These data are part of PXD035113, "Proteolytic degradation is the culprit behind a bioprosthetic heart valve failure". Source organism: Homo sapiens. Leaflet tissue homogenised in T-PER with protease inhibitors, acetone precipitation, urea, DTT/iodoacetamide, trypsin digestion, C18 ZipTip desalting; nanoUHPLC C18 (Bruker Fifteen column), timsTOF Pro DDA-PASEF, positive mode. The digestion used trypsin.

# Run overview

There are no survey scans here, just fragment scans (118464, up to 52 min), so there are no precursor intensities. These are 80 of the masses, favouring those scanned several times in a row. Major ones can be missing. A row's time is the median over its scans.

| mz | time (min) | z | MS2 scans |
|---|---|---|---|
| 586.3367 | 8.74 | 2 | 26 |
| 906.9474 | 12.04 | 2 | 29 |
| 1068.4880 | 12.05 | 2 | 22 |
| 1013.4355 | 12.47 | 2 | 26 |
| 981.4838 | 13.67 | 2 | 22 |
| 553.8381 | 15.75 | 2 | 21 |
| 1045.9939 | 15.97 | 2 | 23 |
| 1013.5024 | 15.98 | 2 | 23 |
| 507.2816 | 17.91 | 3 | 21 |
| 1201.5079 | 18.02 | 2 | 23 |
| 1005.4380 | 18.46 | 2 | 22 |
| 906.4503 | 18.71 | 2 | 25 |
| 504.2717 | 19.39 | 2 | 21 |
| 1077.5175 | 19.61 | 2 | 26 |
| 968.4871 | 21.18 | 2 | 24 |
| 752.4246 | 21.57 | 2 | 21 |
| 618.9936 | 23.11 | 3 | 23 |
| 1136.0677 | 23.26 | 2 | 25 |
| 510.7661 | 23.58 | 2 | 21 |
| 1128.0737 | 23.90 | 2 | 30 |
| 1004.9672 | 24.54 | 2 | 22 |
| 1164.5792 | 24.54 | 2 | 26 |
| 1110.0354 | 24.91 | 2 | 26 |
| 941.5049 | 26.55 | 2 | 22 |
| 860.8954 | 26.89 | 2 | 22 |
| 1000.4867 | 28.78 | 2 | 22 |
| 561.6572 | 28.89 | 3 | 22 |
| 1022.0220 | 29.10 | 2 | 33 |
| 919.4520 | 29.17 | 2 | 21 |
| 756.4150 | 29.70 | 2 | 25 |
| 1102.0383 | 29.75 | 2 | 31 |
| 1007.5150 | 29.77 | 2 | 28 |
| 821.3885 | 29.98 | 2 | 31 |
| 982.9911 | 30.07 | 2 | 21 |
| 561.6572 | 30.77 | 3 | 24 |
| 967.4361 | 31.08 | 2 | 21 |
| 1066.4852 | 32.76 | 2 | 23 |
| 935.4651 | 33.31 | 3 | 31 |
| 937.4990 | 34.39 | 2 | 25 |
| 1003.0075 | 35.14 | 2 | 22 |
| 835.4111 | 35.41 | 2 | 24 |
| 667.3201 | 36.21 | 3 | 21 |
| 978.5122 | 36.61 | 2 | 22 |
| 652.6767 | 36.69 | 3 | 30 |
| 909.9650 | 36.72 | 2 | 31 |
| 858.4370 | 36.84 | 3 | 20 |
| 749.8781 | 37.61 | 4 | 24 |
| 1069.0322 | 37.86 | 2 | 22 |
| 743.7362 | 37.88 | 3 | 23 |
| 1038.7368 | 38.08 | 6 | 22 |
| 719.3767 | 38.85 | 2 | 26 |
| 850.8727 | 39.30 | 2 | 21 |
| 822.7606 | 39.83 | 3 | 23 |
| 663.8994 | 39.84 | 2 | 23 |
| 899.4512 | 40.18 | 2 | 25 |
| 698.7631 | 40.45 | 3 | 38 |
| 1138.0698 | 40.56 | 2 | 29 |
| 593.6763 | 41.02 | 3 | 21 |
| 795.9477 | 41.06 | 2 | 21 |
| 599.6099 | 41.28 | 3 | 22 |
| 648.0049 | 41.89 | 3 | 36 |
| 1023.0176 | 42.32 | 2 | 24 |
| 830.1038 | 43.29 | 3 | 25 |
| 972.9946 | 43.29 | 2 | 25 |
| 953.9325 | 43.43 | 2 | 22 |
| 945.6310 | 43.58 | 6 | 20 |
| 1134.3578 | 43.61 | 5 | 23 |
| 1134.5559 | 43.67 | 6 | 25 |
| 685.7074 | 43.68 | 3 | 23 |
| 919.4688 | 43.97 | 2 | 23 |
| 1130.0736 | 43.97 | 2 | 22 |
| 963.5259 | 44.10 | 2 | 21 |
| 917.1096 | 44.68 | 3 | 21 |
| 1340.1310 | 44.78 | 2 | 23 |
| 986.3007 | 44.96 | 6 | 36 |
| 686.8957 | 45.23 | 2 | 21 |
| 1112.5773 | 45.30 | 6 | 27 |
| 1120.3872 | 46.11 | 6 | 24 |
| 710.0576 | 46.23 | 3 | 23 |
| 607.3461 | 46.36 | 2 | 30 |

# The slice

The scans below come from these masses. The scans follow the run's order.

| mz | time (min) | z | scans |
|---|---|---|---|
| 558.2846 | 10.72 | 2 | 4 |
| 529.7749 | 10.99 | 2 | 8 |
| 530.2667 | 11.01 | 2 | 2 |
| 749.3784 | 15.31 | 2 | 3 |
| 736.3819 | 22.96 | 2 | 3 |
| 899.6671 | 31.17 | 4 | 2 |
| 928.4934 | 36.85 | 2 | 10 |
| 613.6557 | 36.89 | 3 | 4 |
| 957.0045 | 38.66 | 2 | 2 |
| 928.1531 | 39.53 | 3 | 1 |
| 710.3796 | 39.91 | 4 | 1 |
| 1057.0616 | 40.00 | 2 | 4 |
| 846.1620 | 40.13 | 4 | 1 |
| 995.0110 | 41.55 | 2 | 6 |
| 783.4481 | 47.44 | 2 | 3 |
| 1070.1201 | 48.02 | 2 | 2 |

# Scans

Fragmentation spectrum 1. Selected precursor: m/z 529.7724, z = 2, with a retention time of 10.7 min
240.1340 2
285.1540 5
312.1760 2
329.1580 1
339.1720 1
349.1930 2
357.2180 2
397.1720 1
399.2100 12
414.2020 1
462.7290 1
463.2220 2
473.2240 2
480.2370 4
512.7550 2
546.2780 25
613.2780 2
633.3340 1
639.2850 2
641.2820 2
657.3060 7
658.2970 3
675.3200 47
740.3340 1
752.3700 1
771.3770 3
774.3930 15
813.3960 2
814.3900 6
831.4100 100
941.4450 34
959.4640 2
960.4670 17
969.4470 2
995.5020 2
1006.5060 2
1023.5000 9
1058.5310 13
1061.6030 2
Best hit: VQGVEFSHR (99%)
Assignments:
mz,ion
312.1760,y_2
399.2100,y_3
546.2780,y_4
675.3200,y_5
774.3930,y_6
831.4100,y_7
959.4640,y_8
480.2370,y_8 2+
285.1540,b_3
657.3060,y_5-H2O
658.2970,y_5-NH3
329.1580,y_5-H2O 2+
813.3960,y_7-H2O
814.3900,y_7-NH3
1058.5310,parent

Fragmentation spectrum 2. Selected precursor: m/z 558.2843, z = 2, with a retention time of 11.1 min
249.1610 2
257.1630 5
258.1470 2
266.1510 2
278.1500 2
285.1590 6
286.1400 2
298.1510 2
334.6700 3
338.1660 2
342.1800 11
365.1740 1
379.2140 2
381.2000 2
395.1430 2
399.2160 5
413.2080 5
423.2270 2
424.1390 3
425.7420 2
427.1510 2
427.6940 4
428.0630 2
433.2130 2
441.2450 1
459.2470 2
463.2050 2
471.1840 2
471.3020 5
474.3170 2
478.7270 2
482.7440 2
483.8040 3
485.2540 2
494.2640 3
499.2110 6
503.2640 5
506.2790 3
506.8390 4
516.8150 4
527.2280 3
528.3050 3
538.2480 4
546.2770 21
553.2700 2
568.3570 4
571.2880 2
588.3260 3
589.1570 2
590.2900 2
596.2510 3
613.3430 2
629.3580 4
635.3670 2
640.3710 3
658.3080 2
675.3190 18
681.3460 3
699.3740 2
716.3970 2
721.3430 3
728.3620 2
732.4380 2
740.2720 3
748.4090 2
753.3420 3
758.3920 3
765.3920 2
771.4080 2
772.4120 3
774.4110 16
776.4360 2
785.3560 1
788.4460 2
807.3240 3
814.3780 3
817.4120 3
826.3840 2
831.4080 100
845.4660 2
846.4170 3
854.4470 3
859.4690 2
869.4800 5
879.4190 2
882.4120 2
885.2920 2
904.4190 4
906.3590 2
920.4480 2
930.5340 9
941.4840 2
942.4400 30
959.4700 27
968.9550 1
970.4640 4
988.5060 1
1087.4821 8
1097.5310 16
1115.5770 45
Relative to scan 1, this peptide measures about 57.02 Da heavier. Recurring here: scan 1's y_3, y_4, y_5, y_7 and y_8. Shifted by that mass: scan 1's b_3 to 342.1800.
Best hit: [Carbamidomethyl]-VQGVEFSHR (85%)
Assignments:
mz,ion
399.2160,y_3
546.2770,y_4
675.3190,y_5
338.1660,y_5 2+
831.4080,y_7
959.4700,y_8
285.1590,b_2
342.1800,b_3
441.2450,b_4
381.2000,y_3-H2O
814.3780,y_7-NH3
942.4400,y_8-NH3
423.2270,b_4-H2O
553.2700,b_5-NH3
257.1630,a_2
286.1400,internal GVE

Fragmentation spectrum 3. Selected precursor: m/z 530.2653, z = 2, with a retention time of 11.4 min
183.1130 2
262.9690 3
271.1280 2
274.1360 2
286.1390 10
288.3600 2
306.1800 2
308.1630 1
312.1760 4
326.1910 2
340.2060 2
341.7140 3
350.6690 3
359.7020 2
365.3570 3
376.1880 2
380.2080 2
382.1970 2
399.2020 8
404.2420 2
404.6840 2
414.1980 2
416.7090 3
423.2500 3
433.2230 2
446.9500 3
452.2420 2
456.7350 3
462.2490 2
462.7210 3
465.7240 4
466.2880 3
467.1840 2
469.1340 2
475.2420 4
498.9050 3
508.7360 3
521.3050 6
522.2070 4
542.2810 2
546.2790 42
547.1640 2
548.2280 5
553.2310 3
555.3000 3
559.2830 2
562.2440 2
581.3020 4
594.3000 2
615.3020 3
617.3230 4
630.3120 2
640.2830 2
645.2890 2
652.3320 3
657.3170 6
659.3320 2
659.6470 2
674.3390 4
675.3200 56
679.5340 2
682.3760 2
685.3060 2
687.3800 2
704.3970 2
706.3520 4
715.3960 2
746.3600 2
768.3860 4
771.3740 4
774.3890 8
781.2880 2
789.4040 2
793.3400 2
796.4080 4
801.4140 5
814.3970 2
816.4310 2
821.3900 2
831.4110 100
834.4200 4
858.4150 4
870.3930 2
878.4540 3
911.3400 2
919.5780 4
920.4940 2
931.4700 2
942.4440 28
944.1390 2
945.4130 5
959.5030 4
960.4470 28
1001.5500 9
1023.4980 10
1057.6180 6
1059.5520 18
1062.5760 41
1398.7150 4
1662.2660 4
Compared with scan 1, the neutral mass is about 0.99 Da heavier. Recurring here: that scan's y_2, y_3, y_4, y_5, y_6 and y_7. Moved by the same mass: scan 1's b_3 to 286.1390, y_8 to 960.4470.
Best hit: VQ[Deamidated]GVEFSHR (99%)
Assignments:
mz,ion
312.1760,y_2
399.2020,y_3
546.2790,y_4
675.3200,y_5
774.3890,y_6
831.4110,y_7
960.4470,y_8
286.1390,b_3
657.3170,y_5-H2O
814.3970,y_7-NH3
942.4440,y_8-H2O
376.1880,internal VEF

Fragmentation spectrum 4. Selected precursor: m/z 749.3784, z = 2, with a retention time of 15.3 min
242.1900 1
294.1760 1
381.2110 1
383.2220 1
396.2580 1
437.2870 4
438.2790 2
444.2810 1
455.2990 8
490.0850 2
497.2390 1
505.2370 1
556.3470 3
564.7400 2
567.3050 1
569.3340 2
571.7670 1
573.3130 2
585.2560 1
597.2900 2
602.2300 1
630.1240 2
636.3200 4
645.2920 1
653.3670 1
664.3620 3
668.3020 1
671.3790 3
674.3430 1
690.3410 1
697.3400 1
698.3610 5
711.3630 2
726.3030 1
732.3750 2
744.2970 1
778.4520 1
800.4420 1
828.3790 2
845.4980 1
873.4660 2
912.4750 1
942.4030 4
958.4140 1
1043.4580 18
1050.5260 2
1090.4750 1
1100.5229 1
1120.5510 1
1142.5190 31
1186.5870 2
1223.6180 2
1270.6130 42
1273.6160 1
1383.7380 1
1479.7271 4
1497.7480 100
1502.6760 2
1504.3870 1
Best hit: NLKVTDETTDSFK (99%)
Assignments:
mz,ion
294.1760,y_2
381.2110,y_3
597.2900,y_5
942.4030,y_8
1043.4580,y_9
1142.5190,y_10
571.7670,y_10 2+
1270.6130,y_11
455.2990,b_4
556.3470,b_5
671.3790,b_6
437.2870,b_4-H2O
438.2790,b_4-NH3
653.3670,b_6-H2O
1100.5229,b_10-NH3
1497.7480,parent

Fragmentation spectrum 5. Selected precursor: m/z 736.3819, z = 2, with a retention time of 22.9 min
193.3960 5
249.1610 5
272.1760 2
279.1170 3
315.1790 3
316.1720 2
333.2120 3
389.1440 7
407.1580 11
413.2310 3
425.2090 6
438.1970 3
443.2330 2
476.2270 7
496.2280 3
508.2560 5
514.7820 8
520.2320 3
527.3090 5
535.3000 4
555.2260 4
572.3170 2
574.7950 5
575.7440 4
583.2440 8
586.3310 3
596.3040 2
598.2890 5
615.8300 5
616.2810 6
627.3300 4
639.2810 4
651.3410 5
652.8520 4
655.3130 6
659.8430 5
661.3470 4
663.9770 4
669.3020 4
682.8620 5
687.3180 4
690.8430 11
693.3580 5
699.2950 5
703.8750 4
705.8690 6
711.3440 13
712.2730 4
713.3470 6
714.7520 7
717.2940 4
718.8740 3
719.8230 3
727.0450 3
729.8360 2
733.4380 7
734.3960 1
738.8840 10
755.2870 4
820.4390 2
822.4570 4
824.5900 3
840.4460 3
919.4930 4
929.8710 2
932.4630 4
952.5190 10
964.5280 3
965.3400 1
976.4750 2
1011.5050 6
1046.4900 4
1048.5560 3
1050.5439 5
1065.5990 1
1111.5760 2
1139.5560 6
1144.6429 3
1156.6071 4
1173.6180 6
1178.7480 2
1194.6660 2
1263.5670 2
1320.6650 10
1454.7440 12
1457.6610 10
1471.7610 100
Best hit: YNELLKSYQWK (90%)
Assignments:
mz,ion
711.3440,y_5
952.5190,y_7
1065.5990,y_8
1194.6660,y_9
407.1580,b_3
520.2320,b_4
1011.5050,b_8
1139.5560,b_9
315.1790,y_2-H2O
443.2330,y_3-H2O
1048.5560,y_8-NH3
389.1440,b_3-H2O
616.2810,b_5-NH3
1111.5760,a_9

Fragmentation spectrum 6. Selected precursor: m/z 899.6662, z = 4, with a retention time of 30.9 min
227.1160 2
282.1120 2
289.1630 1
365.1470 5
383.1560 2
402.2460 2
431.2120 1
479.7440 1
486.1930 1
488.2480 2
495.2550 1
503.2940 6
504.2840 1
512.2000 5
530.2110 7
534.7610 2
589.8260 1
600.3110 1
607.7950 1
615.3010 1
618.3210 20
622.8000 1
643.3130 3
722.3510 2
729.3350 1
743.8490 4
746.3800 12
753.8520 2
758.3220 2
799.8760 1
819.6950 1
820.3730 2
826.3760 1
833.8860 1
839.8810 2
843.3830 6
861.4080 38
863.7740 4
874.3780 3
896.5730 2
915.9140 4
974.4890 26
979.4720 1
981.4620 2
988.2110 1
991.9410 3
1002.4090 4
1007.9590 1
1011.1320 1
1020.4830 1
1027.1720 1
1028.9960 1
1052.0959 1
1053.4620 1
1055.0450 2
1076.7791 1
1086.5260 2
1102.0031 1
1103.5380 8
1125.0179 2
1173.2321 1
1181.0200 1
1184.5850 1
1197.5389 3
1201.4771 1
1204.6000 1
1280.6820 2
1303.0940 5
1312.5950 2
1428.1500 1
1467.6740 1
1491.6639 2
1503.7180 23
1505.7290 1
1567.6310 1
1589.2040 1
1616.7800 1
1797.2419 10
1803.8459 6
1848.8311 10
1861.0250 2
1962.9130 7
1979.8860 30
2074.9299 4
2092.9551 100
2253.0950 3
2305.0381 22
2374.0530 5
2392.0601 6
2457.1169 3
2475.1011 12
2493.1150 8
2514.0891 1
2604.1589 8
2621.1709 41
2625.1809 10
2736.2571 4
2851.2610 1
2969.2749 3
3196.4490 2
Best hit: DIASTPHELYRN[Deamidated]DYATMLPDSTEIDQDTINR (80%)
Assignments:
mz,ion
289.1630,y_2
402.2460,y_3
503.2940,y_4
618.3210,y_5
746.3800,y_6
861.4080,y_7
431.2120,y_7 2+
974.4890,y_8
1103.5380,y_9
1204.6000,y_10
1503.7180,y_13
1616.7800,y_14
722.3510,b_7
1848.8311,b_16
1979.8860,b_17
2092.9551,b_18
2305.0381,b_20
2392.0601,b_21
2493.1150,b_22
600.3110,y_5-H2O
843.3830,y_7-H2O
1086.5260,y_9-NH3
743.8490,y_13-NH3 2+
799.8760,y_14-H2O 2+
915.9140,b_16-H2O 2+
2074.9299,b_18-H2O
2374.0530,b_21-H2O
2475.1011,b_22-H2O
2604.1589,b_23-H2O
1303.0940,b_23-NH3 2+
1589.2040,b_28-NH3 2+
530.2110,internal PDSTE

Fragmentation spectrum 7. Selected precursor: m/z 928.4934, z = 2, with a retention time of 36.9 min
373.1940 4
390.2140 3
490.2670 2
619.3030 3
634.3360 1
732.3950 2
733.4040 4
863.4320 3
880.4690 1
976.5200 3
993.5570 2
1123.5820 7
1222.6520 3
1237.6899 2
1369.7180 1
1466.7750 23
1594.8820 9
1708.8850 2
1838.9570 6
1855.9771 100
Best hit: FNKPFVFLMIEQNTK (99%)
Assignments:
mz,ion
490.2670,y_4
619.3030,y_5
732.3950,y_6
863.4320,y_7
976.5200,y_8
1123.5820,y_9
1222.6520,y_10
1369.7180,y_11
1466.7750,y_12
1594.8820,y_13
390.2140,b_3
634.3360,b_5
733.4040,b_6
880.4690,b_7
993.5570,b_8
1237.6899,b_10
1855.9771,parent

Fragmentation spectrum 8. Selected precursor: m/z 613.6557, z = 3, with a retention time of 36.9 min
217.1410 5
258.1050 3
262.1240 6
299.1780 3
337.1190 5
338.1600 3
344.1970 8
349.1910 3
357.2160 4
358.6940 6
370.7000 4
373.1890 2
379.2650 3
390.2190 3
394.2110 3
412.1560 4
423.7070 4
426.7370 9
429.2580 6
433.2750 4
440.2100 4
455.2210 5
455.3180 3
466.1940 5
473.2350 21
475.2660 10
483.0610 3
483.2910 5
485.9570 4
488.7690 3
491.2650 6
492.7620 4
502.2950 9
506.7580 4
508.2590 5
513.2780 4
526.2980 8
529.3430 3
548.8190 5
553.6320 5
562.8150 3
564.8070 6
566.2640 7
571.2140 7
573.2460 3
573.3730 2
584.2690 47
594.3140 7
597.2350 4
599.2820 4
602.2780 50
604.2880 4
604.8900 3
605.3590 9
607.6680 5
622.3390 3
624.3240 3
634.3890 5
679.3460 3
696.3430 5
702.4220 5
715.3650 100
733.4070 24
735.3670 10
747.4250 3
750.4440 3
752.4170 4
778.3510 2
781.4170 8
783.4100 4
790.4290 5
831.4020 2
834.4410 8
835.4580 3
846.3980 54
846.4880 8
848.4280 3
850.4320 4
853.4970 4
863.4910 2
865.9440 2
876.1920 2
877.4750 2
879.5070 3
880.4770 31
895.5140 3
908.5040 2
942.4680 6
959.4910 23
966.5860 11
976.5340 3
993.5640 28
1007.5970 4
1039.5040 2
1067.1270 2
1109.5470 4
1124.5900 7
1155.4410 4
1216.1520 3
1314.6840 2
Best hit: FNKPFVFLMIEQ[Ammonia-loss]NTK (40%); FNKPFVFLMIEQN[Ammonia-loss]TK (35%)
Assignments, taking the likeliest candidate:
mz,ion
473.2350,y_4
602.2780,y_5
715.3650,y_6
846.3980,y_7
423.7070,y_7 2+
959.4910,y_8
390.2190,b_3
733.4070,b_6
880.4770,b_7
993.5640,b_8
1124.5900,b_9
344.1970,y_3-H2O
455.2210,y_4-H2O
584.2690,y_5-H2O
942.4680,y_8-NH3
594.3140,y_10-H2O 2+
373.1890,b_3-NH3
358.6940,b_6-NH3 2+
976.5340,b_8-NH3
488.7690,b_8-NH3 2+
394.2110,internal FVF
491.2650,internal PFVF

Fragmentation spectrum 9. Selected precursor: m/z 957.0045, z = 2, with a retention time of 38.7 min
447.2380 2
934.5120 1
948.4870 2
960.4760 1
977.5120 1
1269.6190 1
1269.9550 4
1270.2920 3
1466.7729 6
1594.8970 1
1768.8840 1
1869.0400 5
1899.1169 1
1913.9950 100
Best hit: [Carbamidomethyl]-FNKPFVFLMIEQNTK (25%); FNK[Carbamidomethyl]PFVFLMIEQNTK (10%)
Assignments, taking the likeliest candidate:
mz,ion
1466.7729,y_12
1594.8970,y_13
447.2380,b_3
948.4870,parent-NH3 2+

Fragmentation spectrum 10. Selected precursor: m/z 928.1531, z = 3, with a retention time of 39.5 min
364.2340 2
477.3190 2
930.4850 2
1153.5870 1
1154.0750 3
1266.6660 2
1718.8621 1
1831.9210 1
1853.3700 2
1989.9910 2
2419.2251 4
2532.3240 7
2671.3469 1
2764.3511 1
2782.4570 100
Best hit: IHLISTQSAIPYALRVELEDWN[Deamidated]GR (70%)
Assignments:
mz,ion
1718.8621,y_14
1831.9210,y_15
1989.9910,y_17
1153.5870,y_20 2+
2419.2251,y_21
2532.3240,y_22
1266.6660,y_22 2+
364.2340,b_3
477.3190,b_4
2782.4570,parent

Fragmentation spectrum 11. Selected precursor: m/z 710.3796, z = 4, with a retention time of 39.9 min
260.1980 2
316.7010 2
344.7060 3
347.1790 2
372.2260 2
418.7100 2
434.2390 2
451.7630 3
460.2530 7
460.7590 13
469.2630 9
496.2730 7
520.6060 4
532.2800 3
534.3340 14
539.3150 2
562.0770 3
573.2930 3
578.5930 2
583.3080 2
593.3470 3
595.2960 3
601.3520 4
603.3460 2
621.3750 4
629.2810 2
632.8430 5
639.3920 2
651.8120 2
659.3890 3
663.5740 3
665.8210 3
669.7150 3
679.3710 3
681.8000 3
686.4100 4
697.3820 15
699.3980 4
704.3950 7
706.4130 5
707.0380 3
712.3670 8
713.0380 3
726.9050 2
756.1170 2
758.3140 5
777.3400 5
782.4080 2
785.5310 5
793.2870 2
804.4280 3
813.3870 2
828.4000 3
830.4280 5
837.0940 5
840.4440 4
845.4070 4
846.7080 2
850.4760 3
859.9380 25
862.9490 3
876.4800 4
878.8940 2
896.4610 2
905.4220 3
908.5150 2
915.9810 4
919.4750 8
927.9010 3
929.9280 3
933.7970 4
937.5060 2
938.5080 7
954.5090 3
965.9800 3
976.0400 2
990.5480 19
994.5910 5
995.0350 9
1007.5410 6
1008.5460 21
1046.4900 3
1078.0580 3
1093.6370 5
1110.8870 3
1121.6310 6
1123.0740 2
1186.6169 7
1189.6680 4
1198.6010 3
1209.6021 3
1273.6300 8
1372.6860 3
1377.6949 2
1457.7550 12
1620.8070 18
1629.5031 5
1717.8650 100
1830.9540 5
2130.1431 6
Best hit: [Carbamidomethyl]-IHLISTQSAIPYALRVELEDWNGR (35%)
Assignments:
mz,ion
1273.6300,y_10
1457.7550,y_12
1620.8070,y_13
1717.8650,y_14
573.2930,y_14 3+
1830.9540,y_15
915.9810,y_15 2+
1209.6021,y_21 2+
534.3340,b_4
621.3750,b_5
850.4760,b_7
937.5060,b_8
469.2630,b_8 2+
1008.5460,b_9
1121.6310,b_10
726.9050,b_13 2+
629.2810,y_5-H2O
758.3140,y_6-H2O
704.3950,b_6-H2O
460.2530,b_8-H2O 2+
990.5480,b_9-H2O
496.2730,b_9-NH3 2+
1093.6370,a_10

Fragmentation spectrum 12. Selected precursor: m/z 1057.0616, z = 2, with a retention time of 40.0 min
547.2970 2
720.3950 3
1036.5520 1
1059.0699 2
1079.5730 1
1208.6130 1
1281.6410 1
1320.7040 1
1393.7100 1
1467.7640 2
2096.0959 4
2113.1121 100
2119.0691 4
Best hit: [Carbamidomethyl]-VFKDVFLEMNIPYSVVR (20%); VFK[Carbamidomethyl]DVFLEMNIPYSVVR (10%); VFKD[Carbamidomethyl]VFLEMNIPYSVVR (5%)
Assignments, taking the likeliest candidate:
mz,ion
720.3950,y_6
1320.7040,y_11
1467.7640,y_12
547.2970,b_4
1393.7100,b_11
2113.1121,parent

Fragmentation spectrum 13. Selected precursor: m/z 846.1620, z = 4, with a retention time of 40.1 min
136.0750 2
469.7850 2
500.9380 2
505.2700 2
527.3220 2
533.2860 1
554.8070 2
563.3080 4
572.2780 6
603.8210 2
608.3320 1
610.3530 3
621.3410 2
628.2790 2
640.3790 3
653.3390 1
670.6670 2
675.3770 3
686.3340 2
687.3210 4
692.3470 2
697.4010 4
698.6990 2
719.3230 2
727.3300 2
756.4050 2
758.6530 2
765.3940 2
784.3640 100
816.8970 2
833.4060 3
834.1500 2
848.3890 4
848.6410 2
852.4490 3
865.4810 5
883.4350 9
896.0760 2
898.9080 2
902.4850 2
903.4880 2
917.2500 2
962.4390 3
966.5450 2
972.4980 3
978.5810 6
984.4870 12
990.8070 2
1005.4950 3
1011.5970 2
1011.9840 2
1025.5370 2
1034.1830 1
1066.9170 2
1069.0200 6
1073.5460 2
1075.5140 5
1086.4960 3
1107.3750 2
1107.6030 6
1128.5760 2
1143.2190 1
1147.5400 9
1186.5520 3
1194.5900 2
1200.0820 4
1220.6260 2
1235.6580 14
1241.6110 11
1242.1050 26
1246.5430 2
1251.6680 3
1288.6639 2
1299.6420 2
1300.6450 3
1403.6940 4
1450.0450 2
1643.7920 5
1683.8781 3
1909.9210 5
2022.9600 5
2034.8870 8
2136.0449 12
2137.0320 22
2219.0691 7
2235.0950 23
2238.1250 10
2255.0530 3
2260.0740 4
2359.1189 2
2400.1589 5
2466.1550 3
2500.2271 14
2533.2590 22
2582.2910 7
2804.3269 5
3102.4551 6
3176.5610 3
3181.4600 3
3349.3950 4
Best hit: KVPDGLPSALEQLYM[Oxidation]EHN[Ammonia-loss]NVYTVPDSYFR (35%); KVPDGLPSALEQLYM[Oxidation]EHNN[Ammonia-loss]VYTVPDSYFR (35%)
Assignments, taking the likeliest candidate:
mz,ion
572.2780,y_4
687.3210,y_5
784.3640,y_6
883.4350,y_7
984.4870,y_8
1147.5400,y_9
962.4390,y_24 3+
610.3530,b_6
865.4810,b_9
978.5810,b_10
1107.6030,b_11
1235.6580,b_12
756.4050,b_14 2+
2136.0449,b_19
2235.0950,b_20
1299.6420,b_23 2+
136.0750,imm Y
2137.0320,b_19 13C

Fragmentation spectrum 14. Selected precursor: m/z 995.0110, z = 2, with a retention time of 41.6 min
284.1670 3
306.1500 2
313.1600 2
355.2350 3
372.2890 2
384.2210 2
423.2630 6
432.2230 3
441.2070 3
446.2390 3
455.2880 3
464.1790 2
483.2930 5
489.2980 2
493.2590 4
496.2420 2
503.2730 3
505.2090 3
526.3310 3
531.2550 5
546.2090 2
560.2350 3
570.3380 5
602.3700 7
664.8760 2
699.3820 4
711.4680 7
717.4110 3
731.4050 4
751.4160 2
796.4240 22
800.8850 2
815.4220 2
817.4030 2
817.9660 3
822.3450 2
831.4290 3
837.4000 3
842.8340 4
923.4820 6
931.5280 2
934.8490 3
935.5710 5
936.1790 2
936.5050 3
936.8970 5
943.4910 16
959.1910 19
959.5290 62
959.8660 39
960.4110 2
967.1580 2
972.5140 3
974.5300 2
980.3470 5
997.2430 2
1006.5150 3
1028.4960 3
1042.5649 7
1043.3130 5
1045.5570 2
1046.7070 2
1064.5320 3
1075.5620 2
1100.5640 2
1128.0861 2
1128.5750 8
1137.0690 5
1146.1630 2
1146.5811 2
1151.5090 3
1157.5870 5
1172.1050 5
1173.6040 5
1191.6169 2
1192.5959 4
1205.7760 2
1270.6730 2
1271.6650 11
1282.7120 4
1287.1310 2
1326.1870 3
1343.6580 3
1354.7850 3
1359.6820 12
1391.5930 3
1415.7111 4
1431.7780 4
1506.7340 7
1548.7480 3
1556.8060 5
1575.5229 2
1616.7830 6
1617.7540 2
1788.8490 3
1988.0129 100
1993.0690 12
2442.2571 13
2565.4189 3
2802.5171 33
Best hit: no reliable match
Some peaks fit a peptide that may have been co-isolated: VGVVQFSNDVFPEFYLK/2 at m/z 994.51, with b_4 355.2350, y_3 423.2630, b_5 483.2930, y_6 796.4240, y_7 943.4910, y_8 1042.5649, y_9 1157.5870, b_11 1192.5959

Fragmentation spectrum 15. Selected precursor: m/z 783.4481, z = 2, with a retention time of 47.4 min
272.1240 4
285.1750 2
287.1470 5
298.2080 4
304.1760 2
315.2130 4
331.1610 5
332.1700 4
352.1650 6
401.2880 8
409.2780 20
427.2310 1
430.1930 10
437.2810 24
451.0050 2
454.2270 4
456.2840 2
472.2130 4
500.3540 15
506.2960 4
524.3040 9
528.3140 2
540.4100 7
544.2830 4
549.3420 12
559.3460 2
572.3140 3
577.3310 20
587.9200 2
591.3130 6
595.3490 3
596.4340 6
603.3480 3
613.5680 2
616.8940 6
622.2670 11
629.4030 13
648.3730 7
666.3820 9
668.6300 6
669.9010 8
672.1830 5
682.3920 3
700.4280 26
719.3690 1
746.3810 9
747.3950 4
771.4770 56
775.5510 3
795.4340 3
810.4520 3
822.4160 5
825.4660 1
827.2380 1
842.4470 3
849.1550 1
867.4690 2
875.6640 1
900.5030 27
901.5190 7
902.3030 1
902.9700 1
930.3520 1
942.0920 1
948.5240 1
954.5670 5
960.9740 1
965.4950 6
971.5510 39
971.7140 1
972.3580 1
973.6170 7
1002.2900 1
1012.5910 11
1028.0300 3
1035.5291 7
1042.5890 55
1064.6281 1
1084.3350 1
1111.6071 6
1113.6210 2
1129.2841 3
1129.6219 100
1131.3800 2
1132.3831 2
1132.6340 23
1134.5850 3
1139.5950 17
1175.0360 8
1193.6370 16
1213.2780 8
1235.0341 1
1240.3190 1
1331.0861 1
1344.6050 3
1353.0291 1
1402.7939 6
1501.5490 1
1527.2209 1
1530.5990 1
Best hit: [Gln->pyro-Glu]-QVLLSAAEAAEVILR (99%)
Assignments:
mz,ion
401.2880,y_3
500.3540,y_4
629.4030,y_5
700.4280,y_6
771.4770,y_7
900.5030,y_8
971.5510,y_9
1042.5890,y_10
1129.6219,y_11
437.2810,b_4
524.3040,b_5
595.3490,b_6
666.3820,b_7
795.4340,b_8
1111.6071,y_11-H2O
506.2960,b_5-H2O
577.3310,b_6-H2O
648.3730,b_7-H2O
409.2780,a_4
272.1240,internal AAE

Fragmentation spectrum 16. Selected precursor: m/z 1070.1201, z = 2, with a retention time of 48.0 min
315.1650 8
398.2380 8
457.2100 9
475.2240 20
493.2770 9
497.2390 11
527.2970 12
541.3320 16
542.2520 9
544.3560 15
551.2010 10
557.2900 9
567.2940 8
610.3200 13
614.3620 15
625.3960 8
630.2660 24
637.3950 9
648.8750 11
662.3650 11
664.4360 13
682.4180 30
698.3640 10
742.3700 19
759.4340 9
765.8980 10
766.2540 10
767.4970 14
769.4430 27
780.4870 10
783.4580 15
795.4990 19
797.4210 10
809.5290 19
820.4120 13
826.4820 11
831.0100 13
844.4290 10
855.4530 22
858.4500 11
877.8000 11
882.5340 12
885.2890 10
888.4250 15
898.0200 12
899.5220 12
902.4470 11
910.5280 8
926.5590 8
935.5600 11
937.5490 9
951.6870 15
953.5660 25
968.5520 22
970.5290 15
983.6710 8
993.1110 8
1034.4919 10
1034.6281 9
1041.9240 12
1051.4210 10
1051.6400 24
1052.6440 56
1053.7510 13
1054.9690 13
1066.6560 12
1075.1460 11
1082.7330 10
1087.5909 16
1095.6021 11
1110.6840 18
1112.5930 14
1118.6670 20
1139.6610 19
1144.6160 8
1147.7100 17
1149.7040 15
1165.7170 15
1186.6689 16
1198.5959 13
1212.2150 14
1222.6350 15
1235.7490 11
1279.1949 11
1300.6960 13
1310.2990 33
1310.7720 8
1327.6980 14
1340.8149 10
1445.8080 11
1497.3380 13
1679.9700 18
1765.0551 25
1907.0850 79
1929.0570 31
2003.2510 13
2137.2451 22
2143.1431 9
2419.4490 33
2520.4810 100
Best hit: GLLVGEILSAVLSQEGINILT (90%)
Assignments:
mz,ion
759.4340,y_7
1087.5909,y_10
1186.6689,y_11
682.4180,b_7
795.4990,b_8
882.5340,b_9
953.5660,b_10
1052.6440,b_11
1165.7170,b_12
1679.9700,b_17
1907.0850,b_19
1327.6980,y_13-NH3
935.5600,b_10-H2O
1034.6281,b_11-H2O
1147.7100,b_12-H2O
398.2380,internal GINI

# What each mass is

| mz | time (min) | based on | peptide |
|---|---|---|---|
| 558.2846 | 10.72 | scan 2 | [Carbamidomethyl]-VQGVEFSHR |
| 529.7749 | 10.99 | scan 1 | VQGVEFSHR |
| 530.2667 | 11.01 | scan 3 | VQ[Deamidated]GVEFSHR |
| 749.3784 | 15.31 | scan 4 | NLKVTDETTDSFK |
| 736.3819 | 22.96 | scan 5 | YNELLKSYQWK |
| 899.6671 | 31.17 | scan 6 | DIASTPHELYRN[Deamidated]DYATMLPDSTEIDQDTINR (uncertain) |
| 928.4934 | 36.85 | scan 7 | FNKPFVFLMIEQNTK |
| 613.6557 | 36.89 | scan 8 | FNKPFVFLMIEQ[Ammonia-loss]NTK (only a guess) |
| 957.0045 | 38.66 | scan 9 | [Carbamidomethyl]-FNKPFVFLMIEQNTK (only a guess) |
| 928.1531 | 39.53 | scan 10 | IHLISTQSAIPYALRVELEDWN[Deamidated]GR (uncertain) |
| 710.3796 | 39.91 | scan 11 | [Carbamidomethyl]-IHLISTQSAIPYALRVELEDWNGR (only a guess) |
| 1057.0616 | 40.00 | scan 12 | [Carbamidomethyl]-VFKDVFLEMNIPYSVVR (only a guess) |
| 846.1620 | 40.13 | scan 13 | KVPDGLPSALEQLYM[Oxidation]EHN[Ammonia-loss]NVYTVPDSYFR (only a guess) |
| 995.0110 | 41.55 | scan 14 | unassigned |
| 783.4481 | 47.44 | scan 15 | [Gln->pyro-Glu]-QVLLSAAEAAEVILR |
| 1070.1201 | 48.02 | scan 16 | GLLVGEILSAVLSQEGINILT |